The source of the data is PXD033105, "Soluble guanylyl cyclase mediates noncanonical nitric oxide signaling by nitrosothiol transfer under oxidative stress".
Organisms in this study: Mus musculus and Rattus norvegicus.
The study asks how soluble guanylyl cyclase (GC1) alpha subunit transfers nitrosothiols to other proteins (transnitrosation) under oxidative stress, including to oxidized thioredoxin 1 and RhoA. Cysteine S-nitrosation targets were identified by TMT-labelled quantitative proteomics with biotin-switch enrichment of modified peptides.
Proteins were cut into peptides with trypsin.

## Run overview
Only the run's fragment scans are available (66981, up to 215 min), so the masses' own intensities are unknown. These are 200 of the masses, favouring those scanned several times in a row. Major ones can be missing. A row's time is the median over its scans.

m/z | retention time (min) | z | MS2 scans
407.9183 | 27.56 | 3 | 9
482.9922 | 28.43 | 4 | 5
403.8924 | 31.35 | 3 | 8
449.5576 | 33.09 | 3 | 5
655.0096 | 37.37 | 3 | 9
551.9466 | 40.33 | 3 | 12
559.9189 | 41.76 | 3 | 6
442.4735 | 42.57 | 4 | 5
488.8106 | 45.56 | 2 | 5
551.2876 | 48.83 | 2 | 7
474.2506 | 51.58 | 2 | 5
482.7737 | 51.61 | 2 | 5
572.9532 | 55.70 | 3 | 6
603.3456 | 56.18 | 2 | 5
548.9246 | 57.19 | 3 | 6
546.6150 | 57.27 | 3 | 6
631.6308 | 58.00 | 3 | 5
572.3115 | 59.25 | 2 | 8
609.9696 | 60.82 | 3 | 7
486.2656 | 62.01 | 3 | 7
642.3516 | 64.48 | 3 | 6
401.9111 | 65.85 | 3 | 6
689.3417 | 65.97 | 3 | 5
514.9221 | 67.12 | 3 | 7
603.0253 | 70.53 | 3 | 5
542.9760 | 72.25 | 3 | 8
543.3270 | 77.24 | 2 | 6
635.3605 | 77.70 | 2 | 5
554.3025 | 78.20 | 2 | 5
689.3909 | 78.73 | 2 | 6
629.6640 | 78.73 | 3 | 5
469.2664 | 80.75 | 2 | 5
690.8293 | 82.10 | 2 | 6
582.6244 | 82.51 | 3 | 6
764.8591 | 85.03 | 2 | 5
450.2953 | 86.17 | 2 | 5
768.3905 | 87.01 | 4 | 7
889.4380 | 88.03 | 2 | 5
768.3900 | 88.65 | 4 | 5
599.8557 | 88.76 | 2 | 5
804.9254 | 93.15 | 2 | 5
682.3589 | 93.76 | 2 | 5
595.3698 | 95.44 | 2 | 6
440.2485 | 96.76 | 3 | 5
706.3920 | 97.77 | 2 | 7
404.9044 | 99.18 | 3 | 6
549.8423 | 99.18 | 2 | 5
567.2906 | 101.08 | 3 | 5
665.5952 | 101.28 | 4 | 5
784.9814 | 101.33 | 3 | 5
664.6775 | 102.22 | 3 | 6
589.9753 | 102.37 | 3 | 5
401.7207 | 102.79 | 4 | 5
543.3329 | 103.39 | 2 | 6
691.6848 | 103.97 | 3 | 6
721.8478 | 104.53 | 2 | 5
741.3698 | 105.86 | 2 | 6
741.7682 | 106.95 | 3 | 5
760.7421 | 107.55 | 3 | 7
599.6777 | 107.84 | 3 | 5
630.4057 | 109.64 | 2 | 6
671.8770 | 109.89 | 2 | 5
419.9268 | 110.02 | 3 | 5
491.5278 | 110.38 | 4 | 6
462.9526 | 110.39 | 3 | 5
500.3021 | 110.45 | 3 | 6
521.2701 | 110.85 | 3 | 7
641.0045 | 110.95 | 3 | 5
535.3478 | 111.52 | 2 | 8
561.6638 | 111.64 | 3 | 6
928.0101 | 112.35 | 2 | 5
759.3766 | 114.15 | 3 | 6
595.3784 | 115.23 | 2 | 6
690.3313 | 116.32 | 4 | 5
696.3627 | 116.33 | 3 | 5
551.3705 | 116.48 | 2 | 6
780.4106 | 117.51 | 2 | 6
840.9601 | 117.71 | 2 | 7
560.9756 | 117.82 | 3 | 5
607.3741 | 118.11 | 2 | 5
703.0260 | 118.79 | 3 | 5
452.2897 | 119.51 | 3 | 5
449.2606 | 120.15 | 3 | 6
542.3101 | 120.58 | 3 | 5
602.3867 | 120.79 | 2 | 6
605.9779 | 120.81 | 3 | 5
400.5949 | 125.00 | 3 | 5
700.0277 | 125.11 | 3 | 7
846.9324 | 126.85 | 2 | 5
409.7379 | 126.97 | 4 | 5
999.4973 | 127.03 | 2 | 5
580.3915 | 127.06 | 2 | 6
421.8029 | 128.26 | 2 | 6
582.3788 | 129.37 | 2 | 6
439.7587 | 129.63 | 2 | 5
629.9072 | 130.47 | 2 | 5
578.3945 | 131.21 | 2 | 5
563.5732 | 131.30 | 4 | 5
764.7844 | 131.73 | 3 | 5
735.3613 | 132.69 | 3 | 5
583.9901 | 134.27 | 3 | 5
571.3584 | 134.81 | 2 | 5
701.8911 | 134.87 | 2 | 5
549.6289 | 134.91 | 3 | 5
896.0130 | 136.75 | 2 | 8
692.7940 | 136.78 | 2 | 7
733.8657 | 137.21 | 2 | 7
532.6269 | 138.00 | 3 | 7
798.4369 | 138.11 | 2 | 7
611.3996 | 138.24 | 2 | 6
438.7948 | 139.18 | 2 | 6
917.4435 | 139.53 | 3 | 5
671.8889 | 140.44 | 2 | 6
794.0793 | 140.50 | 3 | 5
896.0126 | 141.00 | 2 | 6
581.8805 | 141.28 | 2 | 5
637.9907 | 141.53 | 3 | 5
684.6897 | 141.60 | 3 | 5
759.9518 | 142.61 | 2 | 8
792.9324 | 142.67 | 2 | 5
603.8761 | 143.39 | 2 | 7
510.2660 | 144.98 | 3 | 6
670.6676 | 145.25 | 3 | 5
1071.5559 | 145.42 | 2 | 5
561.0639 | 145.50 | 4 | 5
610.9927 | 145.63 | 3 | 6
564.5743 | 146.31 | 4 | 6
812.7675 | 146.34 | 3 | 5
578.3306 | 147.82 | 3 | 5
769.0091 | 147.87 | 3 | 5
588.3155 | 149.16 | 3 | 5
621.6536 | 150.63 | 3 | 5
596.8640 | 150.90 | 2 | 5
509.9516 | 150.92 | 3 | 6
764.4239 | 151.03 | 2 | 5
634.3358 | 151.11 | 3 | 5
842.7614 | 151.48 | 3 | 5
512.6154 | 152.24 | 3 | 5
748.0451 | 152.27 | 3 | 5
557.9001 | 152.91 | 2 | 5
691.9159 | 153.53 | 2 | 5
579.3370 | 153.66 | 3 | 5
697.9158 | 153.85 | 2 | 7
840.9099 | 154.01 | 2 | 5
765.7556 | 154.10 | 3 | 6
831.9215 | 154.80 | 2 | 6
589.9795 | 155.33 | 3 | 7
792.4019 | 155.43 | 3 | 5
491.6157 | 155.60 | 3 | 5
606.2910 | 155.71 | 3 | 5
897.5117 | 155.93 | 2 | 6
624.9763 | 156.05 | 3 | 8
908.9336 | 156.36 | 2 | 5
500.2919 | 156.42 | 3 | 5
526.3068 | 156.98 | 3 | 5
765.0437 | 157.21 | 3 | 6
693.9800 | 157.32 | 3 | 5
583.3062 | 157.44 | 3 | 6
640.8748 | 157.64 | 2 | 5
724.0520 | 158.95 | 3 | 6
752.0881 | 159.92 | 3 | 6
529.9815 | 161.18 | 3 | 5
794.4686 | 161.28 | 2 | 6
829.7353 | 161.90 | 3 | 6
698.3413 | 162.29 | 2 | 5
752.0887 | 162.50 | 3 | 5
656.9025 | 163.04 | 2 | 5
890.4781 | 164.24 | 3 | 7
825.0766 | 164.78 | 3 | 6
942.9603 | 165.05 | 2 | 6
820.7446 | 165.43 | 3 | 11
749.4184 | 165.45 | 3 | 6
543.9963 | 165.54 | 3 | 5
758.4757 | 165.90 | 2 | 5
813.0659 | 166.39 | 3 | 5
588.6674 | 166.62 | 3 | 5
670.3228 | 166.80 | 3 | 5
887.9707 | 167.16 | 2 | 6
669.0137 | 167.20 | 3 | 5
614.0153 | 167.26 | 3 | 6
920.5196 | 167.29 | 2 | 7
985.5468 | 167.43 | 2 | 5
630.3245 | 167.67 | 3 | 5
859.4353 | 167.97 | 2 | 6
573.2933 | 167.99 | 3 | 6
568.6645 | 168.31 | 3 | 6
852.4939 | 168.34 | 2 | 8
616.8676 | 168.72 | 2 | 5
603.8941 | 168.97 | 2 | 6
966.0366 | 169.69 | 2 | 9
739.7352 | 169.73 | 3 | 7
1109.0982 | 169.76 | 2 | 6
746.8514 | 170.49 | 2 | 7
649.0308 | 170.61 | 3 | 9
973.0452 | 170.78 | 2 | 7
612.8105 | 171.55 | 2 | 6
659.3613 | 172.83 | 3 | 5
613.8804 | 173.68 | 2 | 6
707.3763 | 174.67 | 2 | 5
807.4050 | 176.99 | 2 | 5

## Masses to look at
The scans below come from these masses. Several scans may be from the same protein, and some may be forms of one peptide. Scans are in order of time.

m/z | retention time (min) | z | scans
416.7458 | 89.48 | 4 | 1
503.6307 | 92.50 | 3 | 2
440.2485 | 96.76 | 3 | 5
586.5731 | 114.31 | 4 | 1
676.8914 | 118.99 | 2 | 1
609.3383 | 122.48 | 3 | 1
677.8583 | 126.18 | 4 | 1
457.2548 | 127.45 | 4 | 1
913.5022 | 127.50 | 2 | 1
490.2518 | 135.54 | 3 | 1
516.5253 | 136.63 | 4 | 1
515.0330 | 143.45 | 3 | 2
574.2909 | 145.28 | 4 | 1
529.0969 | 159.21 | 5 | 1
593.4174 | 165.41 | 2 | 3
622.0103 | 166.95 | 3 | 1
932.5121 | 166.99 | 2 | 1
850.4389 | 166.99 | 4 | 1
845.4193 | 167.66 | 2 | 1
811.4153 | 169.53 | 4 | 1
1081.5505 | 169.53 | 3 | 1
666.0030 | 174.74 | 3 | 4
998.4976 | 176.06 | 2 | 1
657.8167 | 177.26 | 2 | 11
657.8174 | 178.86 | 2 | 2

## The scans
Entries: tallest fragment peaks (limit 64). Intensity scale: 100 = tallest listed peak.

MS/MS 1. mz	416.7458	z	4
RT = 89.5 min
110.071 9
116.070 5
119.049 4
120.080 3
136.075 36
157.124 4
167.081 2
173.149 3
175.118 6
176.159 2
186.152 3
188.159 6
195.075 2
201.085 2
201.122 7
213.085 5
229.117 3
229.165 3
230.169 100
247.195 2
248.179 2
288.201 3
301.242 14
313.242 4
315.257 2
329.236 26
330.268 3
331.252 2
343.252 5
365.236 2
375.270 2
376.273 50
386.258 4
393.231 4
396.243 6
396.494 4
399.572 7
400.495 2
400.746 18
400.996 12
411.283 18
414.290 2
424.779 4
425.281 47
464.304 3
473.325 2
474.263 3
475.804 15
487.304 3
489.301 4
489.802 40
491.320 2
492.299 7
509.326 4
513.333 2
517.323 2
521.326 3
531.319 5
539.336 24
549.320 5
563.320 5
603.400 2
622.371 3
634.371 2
Peak labels: 376.273 (y1); 539.336 (y2); 329.236 (b1); 492.299 (b2); 425.281 (b3(2+)); 489.802 (b4(2+)); 563.320 (b5(2+)); 521.326 (y2-H2O); 622.371 (y3-CH4SO); 301.242 (a1); 464.304 (a2); 400.746 (parent-CH4SO(4+)); 487.304 (internal K[TMT6plex]E); 136.075 (imm Y); 230.169 (intact tag); 400.996 (parent-CH4SO(4+)+i)
First choice: [TMT6plex]-VYK[TMT6plex]EM[Oxidation]YK[TMT6plex]
Probability correct: 0.99

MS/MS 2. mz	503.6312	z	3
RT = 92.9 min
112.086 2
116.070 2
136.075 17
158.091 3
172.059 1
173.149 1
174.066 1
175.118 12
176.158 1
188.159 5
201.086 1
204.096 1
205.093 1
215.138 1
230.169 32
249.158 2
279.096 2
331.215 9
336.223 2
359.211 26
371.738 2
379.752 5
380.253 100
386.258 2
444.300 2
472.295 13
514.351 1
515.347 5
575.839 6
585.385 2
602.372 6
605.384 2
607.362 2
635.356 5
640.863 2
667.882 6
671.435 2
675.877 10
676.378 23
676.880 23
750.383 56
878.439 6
Peak labels: 175.118 (y1); 380.253 (y5(2+)); 575.839 (y8(2+)); 359.211 (b1); 472.295 (b2); 635.356 (b3); 750.383 (b4); 878.439 (b6); 667.882 (b8(2+)); 158.091 (y1-NH3); 515.347 (y2-NH3); 671.435 (y4-NH3); 336.223 (y4-NH3(2+)); 371.738 (y5-NH3(2+)); 331.215 (a1); 444.300 (a2); 607.362 (a3); 279.096 (internal YD); 514.351 (internal GVK[TMT6plex]); 585.385 (internal AGVK[TMT6plex]); 112.086 (imm R-NH3); 136.075 (imm Y); 230.169 (intact tag)
First choice: [TMT6plex]-ELYDAGVK[TMT6plex]R
Probability correct: 0.99

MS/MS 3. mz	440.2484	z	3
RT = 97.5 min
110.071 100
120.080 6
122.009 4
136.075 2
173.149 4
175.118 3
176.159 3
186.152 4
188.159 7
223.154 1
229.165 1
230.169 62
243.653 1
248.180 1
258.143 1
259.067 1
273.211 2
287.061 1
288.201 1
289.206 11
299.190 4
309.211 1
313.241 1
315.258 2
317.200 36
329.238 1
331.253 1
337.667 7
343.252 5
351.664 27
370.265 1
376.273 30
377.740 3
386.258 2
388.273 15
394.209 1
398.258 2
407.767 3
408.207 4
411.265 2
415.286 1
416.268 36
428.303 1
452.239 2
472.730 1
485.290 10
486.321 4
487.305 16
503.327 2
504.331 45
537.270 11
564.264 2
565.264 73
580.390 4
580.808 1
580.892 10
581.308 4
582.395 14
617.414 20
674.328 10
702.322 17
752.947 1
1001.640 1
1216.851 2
Peak labels: 376.273 (y1); 504.331 (y2); 617.414 (y3); 309.211 (y3(2+)); 377.740 (y4(2+)); 452.239 (y5(2+)); 317.200 (b1); 416.268 (b2); 565.264 (b3); 702.322 (b4); 351.664 (b4(2+)); 408.207 (b5(2+)); 486.321 (y2-H2O); 487.305 (y2-NH3); 398.258 (b2-H2O); 289.206 (a1); 388.273 (a2); 537.270 (a3); 674.328 (a4); 259.067 (internal C[Methylthio]H-CO); 287.061 (internal C[Methylthio]H); 110.071 (imm H); 230.169 (intact tag)
First choice: [TMT6plex]-SVC[Methylthio]HLQK[TMT6plex]
Probability correct: 0.99

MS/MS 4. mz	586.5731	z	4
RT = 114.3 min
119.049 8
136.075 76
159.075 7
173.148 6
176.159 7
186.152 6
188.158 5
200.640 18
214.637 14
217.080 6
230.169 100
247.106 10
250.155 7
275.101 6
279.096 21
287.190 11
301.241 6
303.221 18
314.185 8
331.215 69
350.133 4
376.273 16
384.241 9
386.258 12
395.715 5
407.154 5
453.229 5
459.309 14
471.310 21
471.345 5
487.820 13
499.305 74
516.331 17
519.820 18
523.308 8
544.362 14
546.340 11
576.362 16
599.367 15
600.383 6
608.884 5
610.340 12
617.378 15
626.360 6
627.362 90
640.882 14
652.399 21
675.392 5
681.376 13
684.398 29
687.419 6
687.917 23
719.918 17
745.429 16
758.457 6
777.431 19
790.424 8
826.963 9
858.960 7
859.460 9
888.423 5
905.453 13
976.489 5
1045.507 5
Peak labels: 376.273 (y1); 523.308 (y2); 610.340 (y3); 681.376 (y4); 519.820 (y5(2+)); 576.362 (y6(2+)); 640.882 (y7(2+)); 684.398 (y8(2+)); 719.918 (y9(2+)); 777.431 (y10(2+)); 858.960 (y11(2+)); 331.215 (b1); 499.305 (b3); 627.362 (b4); 790.424 (b5); 905.453 (b6); 976.489 (b7); 459.309 (y2-CH4SO); 546.340 (y3-CH4SO); 617.378 (y4-CH4SO); 487.820 (y5-CH4SO(2+)); 544.362 (y6-CH4SO(2+)); 608.884 (y7-CH4SO(2+)); 652.399 (y8-CH4SO(2+)); 675.392 (y8-H2O(2+)); 687.917 (y9-CH4SO(2+)); 745.429 (y10-CH4SO(2+)); 826.963 (y11-CH4SO(2+)); 888.423 (b6-NH3); 1045.507 (b8-H2O); 303.221 (a1); 471.310 (a3); 599.367 (a4); 159.075 (internal AS); 217.080 (internal SE); 279.096 (internal YD); 350.133 (internal YDA); 407.154 (internal QYD); 471.345 (internal LK[TMT6plex]); 516.331 (internal K[TMT6plex]AS); 687.419 (internal SELK[TMT6plex]); 136.075 (imm Y); 230.169 (intact tag); 859.460 (y11(2+)+i)
First choice: [TMT6plex]-TPAQYDASELK[TMT6plex]ASM[Oxidation]K[TMT6plex]
Probability correct: 0.99

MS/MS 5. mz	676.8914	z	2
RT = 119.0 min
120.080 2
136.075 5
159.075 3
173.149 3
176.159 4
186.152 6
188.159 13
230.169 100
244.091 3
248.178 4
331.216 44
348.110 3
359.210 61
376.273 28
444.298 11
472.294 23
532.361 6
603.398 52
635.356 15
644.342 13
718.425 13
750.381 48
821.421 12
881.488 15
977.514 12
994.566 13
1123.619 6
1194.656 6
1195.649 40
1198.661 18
Relative to scan 2, this peptide measures about 156.10 Da lighter. Shared peaks include scan 2's b1, b2, b3 and b4.
Peak labels: 376.273 (y1); 532.361 (y3); 603.398 (y4); 718.425 (y5); 881.488 (y6); 994.566 (y7); 359.210 (b1); 472.294 (b2); 635.356 (b3); 750.381 (b4); 821.421 (b5); 977.514 (b7); 331.216 (a1); 444.298 (a2); 244.091 (internal DAG); 136.075 (imm Y); 230.169 (intact tag)
First choice: [TMT6plex]-ELYDAGVK[TMT6plex]
Probability correct: 0.99

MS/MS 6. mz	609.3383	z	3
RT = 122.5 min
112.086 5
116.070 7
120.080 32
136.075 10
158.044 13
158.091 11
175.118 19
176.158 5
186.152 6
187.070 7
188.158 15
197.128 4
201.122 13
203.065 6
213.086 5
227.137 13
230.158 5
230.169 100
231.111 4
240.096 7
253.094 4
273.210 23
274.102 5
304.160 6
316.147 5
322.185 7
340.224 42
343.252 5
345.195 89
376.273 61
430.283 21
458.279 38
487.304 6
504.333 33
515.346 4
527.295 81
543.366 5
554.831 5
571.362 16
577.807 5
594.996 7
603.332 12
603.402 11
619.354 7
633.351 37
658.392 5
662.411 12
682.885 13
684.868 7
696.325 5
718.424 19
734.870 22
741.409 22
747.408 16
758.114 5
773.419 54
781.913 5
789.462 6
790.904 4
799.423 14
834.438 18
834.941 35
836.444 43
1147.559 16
Peak labels: 376.273 (y1); 340.224 (y3(2+)); 527.295 (y7(2+)); 684.868 (y10(2+)); 741.409 (y11(2+)); 345.195 (b1); 458.279 (b2); 571.362 (b3); 658.392 (b4); 773.419 (b5); 1147.559 (b9); 515.346 (y2-NH3); 662.411 (y3-NH3); 430.283 (a2); 543.366 (a3); 603.332 (parent-H2O(3+)); 187.070 (internal GE); 201.122 (internal IS); 203.065 (internal SD); 274.102 (internal SGE); 316.147 (internal ISD); 112.086 (imm R-NH3); 120.080 (imm F); 230.169 (intact tag)
First choice: [TMT6plex]-DIISDTSGEFRK[TMT6plex]
Probability correct: 0.99

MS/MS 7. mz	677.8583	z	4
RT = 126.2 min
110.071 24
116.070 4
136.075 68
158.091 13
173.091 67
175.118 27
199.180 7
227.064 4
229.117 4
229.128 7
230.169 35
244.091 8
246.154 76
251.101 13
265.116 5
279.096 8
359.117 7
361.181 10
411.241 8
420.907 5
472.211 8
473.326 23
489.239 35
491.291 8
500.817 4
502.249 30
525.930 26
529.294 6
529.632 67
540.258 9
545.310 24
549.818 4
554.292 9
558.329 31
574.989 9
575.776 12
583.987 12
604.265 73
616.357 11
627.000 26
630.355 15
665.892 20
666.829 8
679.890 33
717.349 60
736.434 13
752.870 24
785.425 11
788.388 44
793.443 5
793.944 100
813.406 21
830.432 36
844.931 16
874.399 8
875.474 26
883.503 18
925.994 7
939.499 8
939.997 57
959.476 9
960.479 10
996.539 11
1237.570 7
Peak labels: 175.118 (y1); 246.154 (y2); 361.181 (y3); 489.239 (y4); 604.265 (y5); 717.349 (y6); 830.432 (y7); 959.476 (y8); 1237.570 (y10); 500.817 (b5(2+)); 558.329 (b6(2+)); 630.355 (b8(2+)); 679.890 (b9(2+)); 736.434 (b10(2+)); 491.291 (b10(3+)); 793.944 (b11(2+)); 529.632 (b11(3+)); 875.474 (b12(2+)); 583.987 (b12(3+)); 939.997 (b13(2+)); 627.000 (b13(3+)); 996.539 (b14(2+)); 158.091 (y1-NH3); 229.128 (y2-NH3); 472.211 (y4-NH3); 813.406 (y7-NH3); 788.388 (y14-H2O(2+)); 549.818 (b6-NH3(2+)); 785.425 (b11-NH3(2+)); 229.117 (internal ID); 244.091 (internal DQ); 251.101 (internal DY-CO); 279.096 (internal DY); 359.117 (internal DQD); 136.075 (imm Y); 230.169 (intact tag); 960.479 (y8+i)
First choice: [TMT6plex]-GK[TMT6plex]RAEDGSVIDYELIDQDAR
Probability correct: 0.99

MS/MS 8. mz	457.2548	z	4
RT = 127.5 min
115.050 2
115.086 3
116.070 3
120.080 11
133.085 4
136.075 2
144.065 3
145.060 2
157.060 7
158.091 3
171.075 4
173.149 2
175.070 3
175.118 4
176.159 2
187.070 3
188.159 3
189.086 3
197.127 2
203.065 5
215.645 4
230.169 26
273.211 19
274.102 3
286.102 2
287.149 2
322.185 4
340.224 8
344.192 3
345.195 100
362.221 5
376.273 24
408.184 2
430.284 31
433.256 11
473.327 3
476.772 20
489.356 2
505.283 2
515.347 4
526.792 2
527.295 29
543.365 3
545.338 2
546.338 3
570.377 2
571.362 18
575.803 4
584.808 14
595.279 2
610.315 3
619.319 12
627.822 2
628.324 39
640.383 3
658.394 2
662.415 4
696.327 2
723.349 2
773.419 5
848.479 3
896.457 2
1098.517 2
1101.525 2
The same neutral mass as scan 6, in a different charge state, but 5 min later. Recurring here: scan 6's b1, b3, b4, b5, y1, y3(2+) and y7(2+).
Peak labels: 376.273 (y1); 340.224 (y3(2+)); 433.256 (y5(2+)); 476.772 (y6(2+)); 527.295 (y7(2+)); 584.808 (y8(2+)); 628.324 (y9(2+)); 345.195 (b1); 571.362 (b3); 658.394 (b4); 773.419 (b5); 515.347 (y2-NH3); 662.415 (y3-NH3); 848.479 (y5-NH3); 575.803 (y8-H2O(2+)); 619.319 (y9-H2O(2+)); 640.383 (b4-H2O); 430.284 (a2); 543.365 (a3); 145.060 (internal SG); 171.075 (internal TS-H2O); 175.070 (internal SD-CO); 187.070 (internal GE); 189.086 (internal TS); 203.065 (internal SD); 274.102 (internal SGE); 120.080 (imm F); 230.169 (intact tag)
First choice: [TMT6plex]-DIISDTSGEFRK[TMT6plex]
Probability correct: 0.99

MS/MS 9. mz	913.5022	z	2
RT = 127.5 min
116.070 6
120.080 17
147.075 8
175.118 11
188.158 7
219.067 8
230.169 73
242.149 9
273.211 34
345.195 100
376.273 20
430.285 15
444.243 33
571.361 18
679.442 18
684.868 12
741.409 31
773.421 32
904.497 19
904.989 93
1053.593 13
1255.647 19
The same neutral mass as scan 8, in a different charge state and at about the same time. The peaks in common include scan 8's b1, b3, b5 and y1.
Peak labels: 376.273 (y1); 679.442 (y3); 1053.593 (y7); 1255.647 (y9); 684.868 (y10(2+)); 741.409 (y11(2+)); 345.195 (b1); 571.361 (b3); 773.421 (b5); 430.285 (a2); 904.497 (parent-H2O(2+)); 904.989 (parent-NH3(2+)); 120.080 (imm F); 230.169 (intact tag)
First choice: [TMT6plex]-DIISDTSGEFRK[TMT6plex]
Probability correct: 0.99

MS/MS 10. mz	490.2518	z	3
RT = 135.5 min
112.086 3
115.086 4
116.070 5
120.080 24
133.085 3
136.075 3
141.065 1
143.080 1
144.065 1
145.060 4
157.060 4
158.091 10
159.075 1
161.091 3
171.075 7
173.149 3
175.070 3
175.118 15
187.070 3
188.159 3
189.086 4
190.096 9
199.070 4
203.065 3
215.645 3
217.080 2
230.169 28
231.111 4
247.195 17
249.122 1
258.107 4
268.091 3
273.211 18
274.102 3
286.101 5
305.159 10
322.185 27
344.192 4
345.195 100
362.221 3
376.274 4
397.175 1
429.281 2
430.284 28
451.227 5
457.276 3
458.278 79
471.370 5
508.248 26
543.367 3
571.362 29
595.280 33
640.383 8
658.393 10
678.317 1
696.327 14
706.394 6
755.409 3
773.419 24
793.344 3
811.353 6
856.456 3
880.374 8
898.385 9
Relative to scan 9, this peptide measures about 357.26 Da lighter. Shared peaks include scan 9's b1, b3 and b5. Shifted by that mass: scan 9's y3 to 322.185 (y2 here), y7 to 696.327 (y6 here), y9 to 898.385 (y8 here).
Peak labels: 175.118 (y1); 322.185 (y2); 451.227 (y3); 508.248 (y4); 595.280 (y5); 696.327 (y6); 811.353 (y7); 898.385 (y8); 345.195 (b1); 458.278 (b2); 571.362 (b3); 658.393 (b4); 773.419 (b5); 158.091 (y1-NH3); 305.159 (y2-NH3); 678.317 (y6-H2O); 793.344 (y7-H2O); 397.175 (y7-H2O(2+)); 880.374 (y8-H2O); 640.383 (b4-H2O); 755.409 (b5-H2O); 856.456 (b6-H2O); 430.284 (a2); 543.367 (a3); 145.060 (internal SG); 159.075 (internal GE-CO); 161.091 (internal TS-CO); 171.075 (internal TS-H2O); 175.070 (internal SD-CO); 187.070 (internal GE); 189.086 (internal TS); 199.070 (internal DT-H2O); 203.065 (internal SD); 217.080 (internal DT); 274.102 (internal SGE); 112.086 (imm R-NH3); 120.080 (imm F); 230.169 (intact tag)
First choice: [TMT6plex]-DIISDTSGEFR
Probability correct: 0.99

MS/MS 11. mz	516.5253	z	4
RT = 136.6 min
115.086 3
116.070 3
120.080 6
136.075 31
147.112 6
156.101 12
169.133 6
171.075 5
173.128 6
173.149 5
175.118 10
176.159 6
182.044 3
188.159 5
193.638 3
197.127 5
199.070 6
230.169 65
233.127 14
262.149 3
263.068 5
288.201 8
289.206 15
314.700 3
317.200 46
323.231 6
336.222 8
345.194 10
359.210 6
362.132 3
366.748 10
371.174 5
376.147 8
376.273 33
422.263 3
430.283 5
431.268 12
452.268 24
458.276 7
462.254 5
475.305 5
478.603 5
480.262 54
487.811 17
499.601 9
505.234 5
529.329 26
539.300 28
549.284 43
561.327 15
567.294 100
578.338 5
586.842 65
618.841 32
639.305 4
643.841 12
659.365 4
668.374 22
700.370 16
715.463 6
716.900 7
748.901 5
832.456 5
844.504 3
Peak labels: 376.273 (y1); 323.231 (y3(2+)); 366.748 (y4(2+)); 431.268 (y5(2+)); 487.811 (y6(2+)); 561.327 (y7(2+)); 618.841 (y8(2+)); 700.370 (y9(2+)); 748.901 (y10(2+)); 499.601 (y10(3+)); 317.200 (b1); 480.262 (b2); 567.294 (b3); 715.463 (y4-NH3); 844.504 (y5-NH3); 422.263 (y5-H2O(2+)); 529.329 (y7-CH4SO(2+)); 586.842 (y8-CH4SO(2+)); 668.374 (y9-CH4SO(2+)); 716.900 (y10-CH4SO(2+)); 462.254 (b2-H2O); 549.284 (b3-H2O); 289.206 (a1); 452.268 (a2); 539.300 (a3); 263.068 (internal DM[Oxidation]); 376.147 (internal PYD); 136.075 (imm Y); 230.169 (intact tag)
First choice: [TMT6plex]-SYSPYDM[Oxidation]LESIRK[TMT6plex]
Probability correct: 0.99

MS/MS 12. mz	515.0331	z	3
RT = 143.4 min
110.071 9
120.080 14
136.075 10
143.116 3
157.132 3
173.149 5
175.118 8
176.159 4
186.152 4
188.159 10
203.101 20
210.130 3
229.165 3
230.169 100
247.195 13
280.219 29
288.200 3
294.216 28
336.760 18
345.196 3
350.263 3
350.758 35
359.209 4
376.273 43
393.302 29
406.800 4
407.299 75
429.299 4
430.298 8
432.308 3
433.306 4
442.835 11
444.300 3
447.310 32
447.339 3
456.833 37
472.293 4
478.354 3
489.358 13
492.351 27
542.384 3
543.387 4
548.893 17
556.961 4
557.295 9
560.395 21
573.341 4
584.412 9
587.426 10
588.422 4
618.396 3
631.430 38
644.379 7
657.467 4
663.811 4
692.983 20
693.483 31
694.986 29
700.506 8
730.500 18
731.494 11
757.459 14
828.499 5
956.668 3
Peak labels: 376.273 (y1); 447.310 (y2); 560.395 (y3); 631.430 (y4); 730.500 (y5); 956.668 (y7); 587.426 (b1); 294.216 (b1(2+)); 700.506 (b2); 350.758 (b2(2+)); 407.299 (b3(2+)); 456.833 (b4(2+)); 492.351 (b5(2+)); 548.893 (b6(2+)); 584.412 (b7(2+)); 429.299 (y2-H2O); 542.384 (y3-H2O); 230.169 (intact tag)
First choice: [TMT6plex]-K[TMT6plex]LLVALAK[TMT6plex]
Probability correct: 0.99

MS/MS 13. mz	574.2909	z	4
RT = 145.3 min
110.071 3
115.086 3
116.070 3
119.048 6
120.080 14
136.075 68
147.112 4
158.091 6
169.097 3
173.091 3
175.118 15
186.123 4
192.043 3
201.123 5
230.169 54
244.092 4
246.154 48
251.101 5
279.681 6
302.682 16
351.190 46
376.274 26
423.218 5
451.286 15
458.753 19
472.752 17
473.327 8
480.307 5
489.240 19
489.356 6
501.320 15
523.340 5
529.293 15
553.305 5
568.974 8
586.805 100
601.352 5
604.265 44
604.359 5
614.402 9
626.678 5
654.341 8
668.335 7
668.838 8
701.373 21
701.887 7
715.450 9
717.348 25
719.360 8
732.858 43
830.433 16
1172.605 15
Against scan 7, this peptide measures about 414.27 Da lighter. The peaks in common include that scan's y1, y2, y4, y5, y6 and y7. Shifted by that mass, divided by the ion's charge: that scan's b6(2+) to 351.190 (b4(2+) here), b8(2+) to 423.218 (b6(2+) here), b9(2+) to 472.752 (b7(2+) here), b10(2+) to 529.293 (b8(2+) here), b11(2+) to 586.805 (b9(2+) here).
Peak labels: 175.118 (y1); 246.154 (y2); 489.240 (y4); 604.265 (y5); 717.348 (y6); 830.433 (y7); 701.373 (b4); 351.190 (b4(2+)); 423.218 (b6(2+)); 472.752 (b7(2+)); 529.293 (b8(2+)); 1172.605 (b9); 586.805 (b9(2+)); 668.335 (b10(2+)); 732.858 (b11(2+)); 158.091 (y1-NH3); 244.092 (internal DQ); 136.075 (imm Y); 230.169 (intact tag); 668.838 (b10(2+)+i)
First choice: [TMT6plex]-RAEDGSVIDYELIDQDAR
Probability correct: 0.99

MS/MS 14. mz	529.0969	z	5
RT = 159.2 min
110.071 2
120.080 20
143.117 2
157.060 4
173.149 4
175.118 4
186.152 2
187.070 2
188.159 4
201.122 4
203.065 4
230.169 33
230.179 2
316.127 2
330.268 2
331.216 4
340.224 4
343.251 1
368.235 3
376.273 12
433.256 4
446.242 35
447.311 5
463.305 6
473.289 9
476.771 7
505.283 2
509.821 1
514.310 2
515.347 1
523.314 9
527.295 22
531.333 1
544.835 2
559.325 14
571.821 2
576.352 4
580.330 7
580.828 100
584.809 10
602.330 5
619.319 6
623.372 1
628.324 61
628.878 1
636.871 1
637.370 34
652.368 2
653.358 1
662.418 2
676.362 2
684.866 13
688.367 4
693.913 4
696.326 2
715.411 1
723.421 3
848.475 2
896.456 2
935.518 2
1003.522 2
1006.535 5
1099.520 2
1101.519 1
Compared with scan 6, the neutral mass is about 815.46 Da heavier. Shared peaks include that scan's y1, y3(2+), y7(2+) and y10(2+).
Peak labels: 376.273 (y1); 340.224 (y3(2+)); 433.256 (y5(2+)); 476.771 (y6(2+)); 527.295 (y7(2+)); 584.809 (y8(2+)); 628.324 (y9(2+)); 684.866 (y10(2+)); 331.216 (b1); 446.242 (b2); 559.325 (b3); 688.367 (b4); 523.314 (b5(2+)); 580.828 (b6(2+)); 637.370 (b7(2+)); 693.913 (b8(2+)); 515.347 (y2-NH3); 662.418 (y3-NH3); 848.475 (y5-NH3); 935.518 (y6-NH3); 619.319 (y9-H2O(2+)); 514.310 (b5-H2O(2+)); 571.821 (b6-H2O(2+)); 531.333 (a3); 187.070 (internal GE); 201.122 (internal IS); 203.065 (internal SD); 473.289 (internal K[TMT6plex]D); 602.330 (internal EK[TMT6plex]D); 715.411 (internal DLEK[TMT6plex]); 120.080 (imm F); 230.169 (intact tag)
First choice: [TMT6plex]-TDLEK[TMT6plex]DIISDTSGEFRK[TMT6plex]
Probability correct: 0.99

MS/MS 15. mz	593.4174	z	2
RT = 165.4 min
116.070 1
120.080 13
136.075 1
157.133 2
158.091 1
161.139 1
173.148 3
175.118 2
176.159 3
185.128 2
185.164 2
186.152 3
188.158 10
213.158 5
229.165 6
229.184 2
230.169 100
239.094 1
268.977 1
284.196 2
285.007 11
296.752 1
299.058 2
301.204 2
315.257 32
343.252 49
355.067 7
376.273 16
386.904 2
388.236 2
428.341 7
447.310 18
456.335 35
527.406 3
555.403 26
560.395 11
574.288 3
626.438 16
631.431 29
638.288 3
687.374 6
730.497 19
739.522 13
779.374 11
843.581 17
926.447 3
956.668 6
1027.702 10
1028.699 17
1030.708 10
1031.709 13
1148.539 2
Compared with scan 12, this peptide measures about 357.26 Da lighter. Shared peaks include scan 12's y1, y2, y3, y4 and y5. Moved by the same mass: that scan's b2 to 343.252 (b1 here).
Peak labels: 376.273 (y1); 447.310 (y2); 560.395 (y3); 631.431 (y4); 730.497 (y5); 843.581 (y6); 343.252 (b1); 456.335 (b2); 555.403 (b3); 626.438 (b4); 739.522 (b5); 315.257 (a1); 428.341 (a2); 527.406 (a3); 157.133 (internal AL-CO); 185.128 (internal AL); 185.164 (internal LV-CO); 213.158 (internal LV); 284.196 (internal LVA); 230.169 (intact tag)
First choice: [TMT6plex]-LLVALAK[TMT6plex]
Probability correct: 0.99

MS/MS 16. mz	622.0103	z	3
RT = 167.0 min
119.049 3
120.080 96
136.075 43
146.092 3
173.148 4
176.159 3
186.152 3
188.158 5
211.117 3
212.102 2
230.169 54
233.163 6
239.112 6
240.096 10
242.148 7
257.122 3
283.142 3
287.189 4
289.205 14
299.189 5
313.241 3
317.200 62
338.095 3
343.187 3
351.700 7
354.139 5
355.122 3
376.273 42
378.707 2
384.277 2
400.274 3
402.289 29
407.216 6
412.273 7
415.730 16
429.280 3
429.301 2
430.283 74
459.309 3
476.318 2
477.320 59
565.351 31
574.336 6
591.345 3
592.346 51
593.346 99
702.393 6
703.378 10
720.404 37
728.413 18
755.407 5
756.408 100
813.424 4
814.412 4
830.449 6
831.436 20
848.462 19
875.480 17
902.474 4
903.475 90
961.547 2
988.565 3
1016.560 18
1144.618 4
Peak labels: 376.273 (y1); 477.320 (y2); 592.346 (y3); 720.404 (y4); 848.462 (y5); 961.547 (y6); 317.200 (b1); 430.283 (b2); 593.346 (b3); 756.408 (b4); 903.475 (b5); 1016.560 (b6); 1144.618 (b7); 459.309 (y2-H2O); 574.336 (y3-H2O); 702.393 (y4-H2O); 703.378 (y4-NH3); 351.700 (y4-H2O(2+)); 830.449 (y5-H2O); 831.436 (y5-NH3); 415.730 (y5-H2O(2+)); 412.273 (b2-H2O); 289.205 (a1); 402.289 (a2); 565.351 (a3); 728.413 (a4); 875.480 (a5); 988.565 (a6); 242.148 (internal IQ); 257.122 (internal QQ); 120.080 (imm F); 136.075 (imm Y); 230.169 (intact tag)
First choice: [TMT6plex]-SLYYFIQQDTK[TMT6plex]
Probability correct: 0.99

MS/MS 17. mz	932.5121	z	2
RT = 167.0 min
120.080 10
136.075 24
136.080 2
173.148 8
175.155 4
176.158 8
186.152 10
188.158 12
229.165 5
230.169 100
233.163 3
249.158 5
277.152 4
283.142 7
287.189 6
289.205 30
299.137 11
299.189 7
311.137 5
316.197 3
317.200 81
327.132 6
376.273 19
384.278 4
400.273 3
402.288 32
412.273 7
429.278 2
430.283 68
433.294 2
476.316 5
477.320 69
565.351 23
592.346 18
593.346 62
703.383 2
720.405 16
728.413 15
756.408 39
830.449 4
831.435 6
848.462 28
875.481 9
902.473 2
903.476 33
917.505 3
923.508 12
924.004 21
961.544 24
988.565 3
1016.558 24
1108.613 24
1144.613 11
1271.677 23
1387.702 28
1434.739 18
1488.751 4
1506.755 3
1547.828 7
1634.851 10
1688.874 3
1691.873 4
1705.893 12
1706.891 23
The same neutral mass as scan 16, at another charge and at about the same time. Recurring here: that scan's b6, b7, y1, y2, y3, y4, y5 and y6.
Peak labels: 376.273 (y1); 477.320 (y2); 592.346 (y3); 720.405 (y4); 848.462 (y5); 961.544 (y6); 1108.613 (y7); 1271.677 (y8); 1434.739 (y9); 1547.828 (y10); 317.200 (b1); 430.283 (b2); 593.346 (b3); 756.408 (b4); 903.476 (b5); 1016.558 (b6); 1144.613 (b7); 1387.702 (b9); 1488.751 (b10); 703.383 (y4-NH3); 830.449 (y5-H2O); 831.435 (y5-NH3); 412.273 (b2-H2O); 289.205 (a1); 402.288 (a2); 565.351 (a3); 728.413 (a4); 875.481 (a5); 988.565 (a6); 923.508 (parent-H2O(2+)); 924.004 (parent-NH3(2+)); 249.158 (internal LY-CO); 277.152 (internal LY); 283.142 (internal YF-CO); 299.137 (internal YY-CO); 311.137 (internal YF); 327.132 (internal YY); 120.080 (imm F); 136.075 (imm Y); 230.169 (intact tag)
First choice: [TMT6plex]-SLYYFIQQDTK[TMT6plex]
Probability correct: 0.99

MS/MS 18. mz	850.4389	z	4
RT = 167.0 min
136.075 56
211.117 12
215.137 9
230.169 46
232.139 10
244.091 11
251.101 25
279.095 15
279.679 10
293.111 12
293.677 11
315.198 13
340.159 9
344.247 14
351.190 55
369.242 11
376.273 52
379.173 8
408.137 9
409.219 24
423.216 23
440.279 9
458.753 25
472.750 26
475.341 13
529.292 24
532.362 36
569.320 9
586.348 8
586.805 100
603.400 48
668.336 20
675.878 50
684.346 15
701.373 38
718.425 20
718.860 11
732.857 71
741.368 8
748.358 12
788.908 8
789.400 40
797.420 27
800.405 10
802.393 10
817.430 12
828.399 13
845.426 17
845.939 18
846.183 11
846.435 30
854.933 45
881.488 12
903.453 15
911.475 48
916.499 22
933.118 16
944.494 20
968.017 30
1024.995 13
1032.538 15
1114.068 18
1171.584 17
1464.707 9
Compared with scan 13, this peptide measures about 1104.59 Da heavier. Shared peaks include scan 13's b4, b4(2+), b6(2+), b7(2+), b8(2+), b9(2+), b10(2+) and b11(2+).
Peak labels: 376.273 (y1); 475.341 (y2); 532.362 (y3); 603.400 (y4); 718.425 (y5); 881.488 (y6); 675.878 (y10(2+)); 797.420 (y12(2+)); 854.933 (y13(2+)); 911.475 (y14(2+)); 968.017 (y15(2+)); 1032.538 (y16(2+)); 1114.068 (y17(2+)); 1171.584 (y18(2+)); 586.348 (b3); 293.677 (b3(2+)); 701.373 (b4); 351.190 (b4(2+)); 845.426 (b6); 423.216 (b6(2+)); 944.494 (b7); 472.750 (b7(2+)); 529.292 (b8(2+)); 586.805 (b9(2+)); 668.336 (b10(2+)); 1464.707 (b11); 732.857 (b11(2+)); 789.400 (b12(2+)); 845.939 (b13(2+)); 903.453 (b14(2+)); 1024.995 (b16(2+)); 802.393 (b19(3+)); 788.908 (y12-NH3(2+)); 440.279 (b2-NH3); 569.320 (b3-NH3); 684.346 (b4-NH3); 741.368 (b5-NH3); 828.399 (b6-NH3); 817.430 (a6); 916.499 (a7); 846.183 (parent-NH3(4+)); 244.091 (internal DQ); 251.101 (internal DY-CO); 279.095 (internal DY); 293.111 (internal YE); 408.137 (internal DYE); 136.075 (imm Y); 230.169 (intact tag); 846.435 (parent-NH3(4+)+i)
First choice: [TMT6plex]-RAEDGSVIDYELIDQDARELYDAGVK[TMT6plex]
Probability correct: 0.99

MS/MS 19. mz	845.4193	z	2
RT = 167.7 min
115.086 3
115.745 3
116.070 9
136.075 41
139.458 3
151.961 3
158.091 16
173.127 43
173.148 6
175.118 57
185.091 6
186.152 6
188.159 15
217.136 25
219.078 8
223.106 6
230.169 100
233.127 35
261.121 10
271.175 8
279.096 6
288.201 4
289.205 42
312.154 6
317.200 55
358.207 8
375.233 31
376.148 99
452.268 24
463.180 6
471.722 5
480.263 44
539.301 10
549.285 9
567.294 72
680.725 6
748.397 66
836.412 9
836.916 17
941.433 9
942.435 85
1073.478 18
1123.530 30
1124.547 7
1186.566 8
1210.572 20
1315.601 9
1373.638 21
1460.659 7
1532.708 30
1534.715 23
Compared with scan 11, the neutral mass is about 373.25 Da lighter. Recurring here: scan 11's b1, b2 and b3.
Peak labels: 175.118 (y1); 288.201 (y2); 375.233 (y3); 748.397 (y6); 1123.530 (y9); 1210.572 (y10); 1373.638 (y11); 317.200 (b1); 480.263 (b2); 567.294 (b3); 942.435 (b6); 1073.478 (b7); 1186.566 (b8); 1315.601 (b9); 158.091 (y1-NH3); 271.175 (y2-NH3); 358.207 (y3-NH3); 549.285 (b3-H2O); 289.205 (a1); 452.268 (a2); 539.301 (a3); 836.412 (parent-H2O(2+)); 185.091 (internal SP); 233.127 (internal PY-CO); 261.121 (internal PY); 279.096 (internal YD); 376.148 (internal PYD); 463.180 (internal SPYD); 136.075 (imm Y); 230.169 (intact tag); 836.916 (parent-H2O(2+)+i)
First choice: [TMT6plex]-SYSPYDMLESIR
Probability correct: 0.99

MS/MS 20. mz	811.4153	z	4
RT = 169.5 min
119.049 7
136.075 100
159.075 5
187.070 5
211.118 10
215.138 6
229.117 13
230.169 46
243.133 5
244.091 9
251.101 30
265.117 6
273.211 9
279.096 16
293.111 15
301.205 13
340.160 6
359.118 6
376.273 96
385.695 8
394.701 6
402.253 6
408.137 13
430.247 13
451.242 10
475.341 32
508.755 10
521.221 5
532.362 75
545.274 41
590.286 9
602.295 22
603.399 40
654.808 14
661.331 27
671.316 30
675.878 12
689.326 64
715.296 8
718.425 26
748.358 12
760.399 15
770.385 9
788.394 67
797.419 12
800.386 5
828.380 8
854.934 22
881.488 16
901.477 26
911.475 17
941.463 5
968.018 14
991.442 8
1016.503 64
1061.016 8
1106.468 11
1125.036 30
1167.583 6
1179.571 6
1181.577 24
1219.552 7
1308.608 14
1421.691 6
Compared with scan 18, this peptide measures about 156.09 Da lighter. Recurring here: scan 18's y4, y5, y6, y10(2+), y12(2+), y13(2+), y14(2+) and y15(2+). Shifted by that mass: scan 18's b3 to 430.247 (b2 here), b4 to 545.274 (b3 here), b6 to 689.326 (b5 here), b7 to 788.394 (b6 here), b11 to 1308.608 (b10 here).
Peak labels: 376.273 (y1); 475.341 (y2); 532.362 (y3); 603.399 (y4); 718.425 (y5); 881.488 (y6); 675.878 (y10(2+)); 797.419 (y12(2+)); 854.934 (y13(2+)); 911.475 (y14(2+)); 968.018 (y15(2+)); 301.205 (b1); 430.247 (b2); 545.274 (b3); 602.295 (b4); 689.326 (b5); 788.394 (b6); 901.477 (b7); 1016.503 (b8); 1179.571 (b9); 1308.608 (b10); 1421.691 (b11); 1125.036 (b18(2+)); 1181.577 (b19(2+)); 671.316 (b5-H2O); 770.385 (b6-H2O); 273.211 (a1); 402.253 (a2); 661.331 (a5); 760.399 (a6); 159.075 (internal DA-CO); 187.070 (internal DA); 215.138 (internal EL-CO); 229.117 (internal ID); 243.133 (internal EL); 244.091 (internal DQ); 251.101 (internal DY-CO); 265.117 (internal YE-CO); 279.096 (internal DY); 293.111 (internal YE); 359.118 (internal DQD); 408.137 (internal DYE); 521.221 (internal IDYE); 136.075 (imm Y); 230.169 (intact tag)
First choice: [TMT6plex]-AEDGSVIDYELIDQDARELYDAGVK[TMT6plex]
Probability correct: 0.99

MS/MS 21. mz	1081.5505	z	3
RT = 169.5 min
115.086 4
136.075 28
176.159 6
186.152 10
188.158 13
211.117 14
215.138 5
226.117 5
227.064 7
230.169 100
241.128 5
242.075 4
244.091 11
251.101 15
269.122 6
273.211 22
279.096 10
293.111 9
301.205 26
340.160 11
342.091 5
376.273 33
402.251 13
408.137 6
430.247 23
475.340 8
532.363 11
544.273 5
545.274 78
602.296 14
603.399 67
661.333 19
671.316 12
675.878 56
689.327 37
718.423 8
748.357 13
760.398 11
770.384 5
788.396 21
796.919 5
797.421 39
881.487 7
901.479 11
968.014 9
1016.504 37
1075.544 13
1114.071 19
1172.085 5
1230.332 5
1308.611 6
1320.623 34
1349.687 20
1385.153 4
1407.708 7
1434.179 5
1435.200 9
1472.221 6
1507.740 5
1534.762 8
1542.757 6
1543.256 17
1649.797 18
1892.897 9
The same neutral mass as scan 20, in a different charge state and at about the same time. Shared peaks include scan 20's y2, y3, y4, y5, y6, y10(2+), y12(2+) and y15(2+).
Peak labels: 376.273 (y1); 475.340 (y2); 532.363 (y3); 603.399 (y4); 718.423 (y5); 881.487 (y6); 675.878 (y10(2+)); 797.421 (y12(2+)); 968.014 (y15(2+)); 1114.071 (y17(2+)); 1349.687 (y22(2+)); 301.205 (b1); 430.247 (b2); 545.274 (b3); 602.296 (b4); 689.327 (b5); 788.396 (b6); 901.479 (b7); 1016.504 (b8); 1308.611 (b10); 1534.762 (b12); 1649.797 (b13); 1892.897 (b15); 1320.623 (b21(2+)); 1434.179 (b24(2+)); 671.316 (b5-H2O); 770.384 (b6-H2O); 273.211 (a1); 402.251 (a2); 661.333 (a5); 760.398 (a6); 1075.544 (parent-H2O(3+)); 244.091 (internal DQ); 251.101 (internal DY-CO); 279.096 (internal DY); 293.111 (internal YE); 408.137 (internal DYE); 136.075 (imm Y); 230.169 (intact tag)
First choice: [TMT6plex]-AEDGSVIDYELIDQDARELYDAGVK[TMT6plex]
Probability correct: 0.99

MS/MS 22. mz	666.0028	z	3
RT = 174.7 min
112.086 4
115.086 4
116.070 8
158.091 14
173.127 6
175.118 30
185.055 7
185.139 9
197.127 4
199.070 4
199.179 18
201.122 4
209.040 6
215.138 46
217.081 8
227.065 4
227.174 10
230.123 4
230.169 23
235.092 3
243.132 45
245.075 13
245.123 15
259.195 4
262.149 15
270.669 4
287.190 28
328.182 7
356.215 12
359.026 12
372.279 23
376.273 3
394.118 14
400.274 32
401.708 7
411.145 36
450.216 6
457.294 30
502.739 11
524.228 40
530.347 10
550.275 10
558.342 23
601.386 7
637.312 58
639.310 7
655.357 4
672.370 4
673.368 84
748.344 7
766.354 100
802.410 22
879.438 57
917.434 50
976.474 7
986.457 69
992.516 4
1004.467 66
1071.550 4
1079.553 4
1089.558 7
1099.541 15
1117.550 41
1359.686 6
Peak labels: 175.118 (y1); 262.149 (y2); 411.145 (y3); 524.228 (y4); 637.312 (y5); 766.354 (y6); 879.438 (y7); 992.516 (y8); 1079.553 (y9); 287.190 (b1); 400.274 (b2); 457.294 (b3); 558.342 (b4); 673.368 (b5); 802.410 (b6); 917.434 (b7); 1004.467 (b8); 1117.550 (b9); 1359.686 (b11); 158.091 (y1-NH3); 245.123 (y2-NH3); 394.118 (y3-NH3); 748.344 (y6-H2O); 655.357 (b5-H2O); 986.457 (b8-H2O); 1099.541 (b9-H2O); 259.195 (a1); 372.279 (a2); 530.347 (a4); 976.474 (a8); 1089.558 (a9); 173.127 (internal SL-CO); 199.070 (internal TD-H2O); 199.179 (internal LI-CO); 201.122 (internal SL); 215.138 (internal IE-CO); 217.081 (internal TD); 227.065 (internal DE-H2O); 227.174 (internal LI); 243.132 (internal IE); 245.075 (internal DE); 356.215 (internal LIE); 112.086 (imm R-NH3); 230.169 (intact tag)
First choice: [TMT6plex]-GLGTDEDSLIEIIC[Methylthio]SR
Probability correct: 0.99

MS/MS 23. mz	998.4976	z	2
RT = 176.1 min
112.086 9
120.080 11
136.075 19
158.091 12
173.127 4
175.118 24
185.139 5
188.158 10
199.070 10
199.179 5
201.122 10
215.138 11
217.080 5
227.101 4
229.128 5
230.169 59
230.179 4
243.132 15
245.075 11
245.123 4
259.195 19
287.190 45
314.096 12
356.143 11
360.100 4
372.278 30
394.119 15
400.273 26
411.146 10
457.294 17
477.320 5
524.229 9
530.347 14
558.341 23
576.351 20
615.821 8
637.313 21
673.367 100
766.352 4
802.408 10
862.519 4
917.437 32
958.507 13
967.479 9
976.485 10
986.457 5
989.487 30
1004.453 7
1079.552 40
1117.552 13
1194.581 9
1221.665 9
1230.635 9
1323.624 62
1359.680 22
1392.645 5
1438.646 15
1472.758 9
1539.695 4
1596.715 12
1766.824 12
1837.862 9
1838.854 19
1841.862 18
The same neutral mass as scan 22, in a different charge state. The peaks in common include that scan's b9, b11, y1, y3, y4, y5, y6 and y9.
Peak labels: 175.118 (y1); 411.146 (y3); 524.229 (y4); 637.313 (y5); 766.352 (y6); 1079.552 (y9); 1194.581 (y10); 1323.624 (y11); 1438.646 (y12); 1539.695 (y13); 1596.715 (y14); 287.190 (b1); 400.273 (b2); 457.294 (b3); 558.341 (b4); 673.367 (b5); 802.408 (b6); 917.437 (b7); 1117.552 (b9); 1230.635 (b10); 1359.680 (b11); 1472.758 (b12); 158.091 (y1-NH3); 245.123 (y2-NH3); 394.119 (y3-NH3); 986.457 (b8-H2O); 259.195 (a1); 372.278 (a2); 530.347 (a4); 989.487 (parent-H2O(2+)); 173.127 (internal SL-CO); 199.070 (internal TD-H2O); 201.122 (internal SL); 215.138 (internal IE-CO); 217.080 (internal TD); 243.132 (internal IE); 245.075 (internal DE); 360.100 (internal DED); 112.086 (imm R-NH3); 230.169 (intact tag)
First choice: [TMT6plex]-GLGTDEDSLIEIIC[Methylthio]SR
Probability correct: 0.99

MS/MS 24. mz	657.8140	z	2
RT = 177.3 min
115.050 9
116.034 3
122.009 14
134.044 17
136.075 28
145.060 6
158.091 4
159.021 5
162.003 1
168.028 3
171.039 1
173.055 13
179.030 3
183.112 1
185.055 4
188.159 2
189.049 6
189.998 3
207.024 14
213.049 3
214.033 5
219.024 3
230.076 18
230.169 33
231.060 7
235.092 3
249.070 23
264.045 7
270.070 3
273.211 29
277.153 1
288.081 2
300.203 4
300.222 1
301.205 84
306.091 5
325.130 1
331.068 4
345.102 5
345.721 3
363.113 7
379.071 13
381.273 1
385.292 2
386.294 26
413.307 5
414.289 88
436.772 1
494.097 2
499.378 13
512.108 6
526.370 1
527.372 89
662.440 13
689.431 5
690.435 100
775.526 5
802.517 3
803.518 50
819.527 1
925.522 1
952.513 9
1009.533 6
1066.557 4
Peak labels: 134.044 (y1); 249.070 (y2); 306.091 (y3); 363.113 (y4); 512.108 (y5); 301.205 (b1); 414.289 (b2); 527.372 (b3); 690.435 (b4); 803.518 (b5); 952.513 (b6); 1009.533 (b7); 1066.557 (b8); 116.034 (y1-H2O); 231.060 (y2-H2O); 288.081 (y3-H2O); 345.102 (y4-H2O); 494.097 (y5-H2O); 273.211 (a1); 386.294 (a2); 499.378 (a3); 662.440 (a4); 775.526 (a5); 115.050 (internal GG); 145.060 (internal GD-CO); 173.055 (internal GD); 179.030 (internal C[Methylthio]G-CO); 207.024 (internal C[Methylthio]G); 230.076 (internal GGD); 264.045 (internal C[Methylthio]GG); 277.153 (internal LY); 379.071 (internal C[Methylthio]GGD); 136.075 (imm Y); 230.169 (intact tag)
First choice: [TMT6plex]-ALLYLC[Methylthio]GGDD
Probability correct: 0.99

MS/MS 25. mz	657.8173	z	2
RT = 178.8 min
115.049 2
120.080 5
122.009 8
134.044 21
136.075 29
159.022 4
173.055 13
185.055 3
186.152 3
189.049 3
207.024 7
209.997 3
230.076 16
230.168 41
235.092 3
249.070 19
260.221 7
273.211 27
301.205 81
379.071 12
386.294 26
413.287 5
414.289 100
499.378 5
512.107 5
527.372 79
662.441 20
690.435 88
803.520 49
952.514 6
Same precursor as scan 24, but 2 min later. Shared peaks include that scan's b2, b3, b4, b5, b6, y1, y2 and y5.
Peak labels: 134.044 (y1); 249.070 (y2); 512.107 (y5); 301.205 (b1); 414.289 (b2); 527.372 (b3); 690.435 (b4); 803.520 (b5); 952.514 (b6); 273.211 (a1); 386.294 (a2); 499.378 (a3); 662.441 (a4); 115.049 (internal GG); 173.055 (internal GD); 207.024 (internal C[Methylthio]G); 230.076 (internal GGD); 379.071 (internal C[Methylthio]GGD); 136.075 (imm Y); 230.168 (intact tag)
First choice: [TMT6plex]-ALLYLC[Methylthio]GGDD
Probability correct: 0.99

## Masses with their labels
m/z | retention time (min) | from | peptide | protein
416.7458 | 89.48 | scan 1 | [TMT6plex]-VYK[TMT6plex]EM[Oxidation]YK[TMT6plex] | Anxa2
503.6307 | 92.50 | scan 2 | [TMT6plex]-ELYDAGVK[TMT6plex]R | Anxa2
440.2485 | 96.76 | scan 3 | [TMT6plex]-SVC[Methylthio]HLQK[TMT6plex] | Anxa2
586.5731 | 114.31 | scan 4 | [TMT6plex]-TPAQYDASELK[TMT6plex]ASM[Oxidation]K[TMT6plex] | Anxa2
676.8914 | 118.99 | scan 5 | [TMT6plex]-ELYDAGVK[TMT6plex] | Anxa2
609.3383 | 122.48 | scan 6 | [TMT6plex]-DIISDTSGEFRK[TMT6plex] | Anxa2
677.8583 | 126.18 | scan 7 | [TMT6plex]-GK[TMT6plex]RAEDGSVIDYELIDQDAR | Anxa2
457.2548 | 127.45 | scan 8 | [TMT6plex]-DIISDTSGEFRK[TMT6plex] | Anxa2
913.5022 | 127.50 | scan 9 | [TMT6plex]-DIISDTSGEFRK[TMT6plex] | Anxa2
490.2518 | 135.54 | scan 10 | [TMT6plex]-DIISDTSGEFR | Anxa2
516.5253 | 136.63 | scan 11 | [TMT6plex]-SYSPYDM[Oxidation]LESIRK[TMT6plex] | Anxa2
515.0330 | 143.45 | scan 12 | [TMT6plex]-K[TMT6plex]LLVALAK[TMT6plex] | Anxa2
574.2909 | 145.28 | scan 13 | [TMT6plex]-RAEDGSVIDYELIDQDAR | Anxa2
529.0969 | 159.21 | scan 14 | [TMT6plex]-TDLEK[TMT6plex]DIISDTSGEFRK[TMT6plex] | Anxa2
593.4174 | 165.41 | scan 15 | [TMT6plex]-LLVALAK[TMT6plex] | Anxa2 (or a close relative)
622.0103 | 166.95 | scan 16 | [TMT6plex]-SLYYFIQQDTK[TMT6plex] | Anxa2
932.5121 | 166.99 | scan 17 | [TMT6plex]-SLYYFIQQDTK[TMT6plex] | Anxa2
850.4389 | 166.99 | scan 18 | [TMT6plex]-RAEDGSVIDYELIDQDARELYDAGVK[TMT6plex] | Anxa2
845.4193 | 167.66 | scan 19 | [TMT6plex]-SYSPYDMLESIR | Anxa2
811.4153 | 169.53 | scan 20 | [TMT6plex]-AEDGSVIDYELIDQDARELYDAGVK[TMT6plex] | Anxa2
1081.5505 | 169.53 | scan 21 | [TMT6plex]-AEDGSVIDYELIDQDARELYDAGVK[TMT6plex] | Anxa2
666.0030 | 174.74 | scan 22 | [TMT6plex]-GLGTDEDSLIEIIC[Methylthio]SR | Anxa2
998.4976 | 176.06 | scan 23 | [TMT6plex]-GLGTDEDSLIEIIC[Methylthio]SR | Anxa2
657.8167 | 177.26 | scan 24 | [TMT6plex]-ALLYLC[Methylthio]GGDD | Anxa2
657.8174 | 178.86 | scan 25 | [TMT6plex]-ALLYLC[Methylthio]GGDD | Anxa2

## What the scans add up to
- Scans 1, 2, 3, 4, 5, 6, 7, 8, 9, 10, 11, 12, 13, 14, 15, 16, 17, 18, 19, 20, 21, 22, 23, 24 and 25: 19 peptides of Annexin A2 (Anxa2, Q07936, Rattus norvegicus). These scans cover residues 105-135, 146-205, 221-227, 234-246, 314-324 and 330-339 of its 339 residues. 1 of the peptides could also come from a close relative.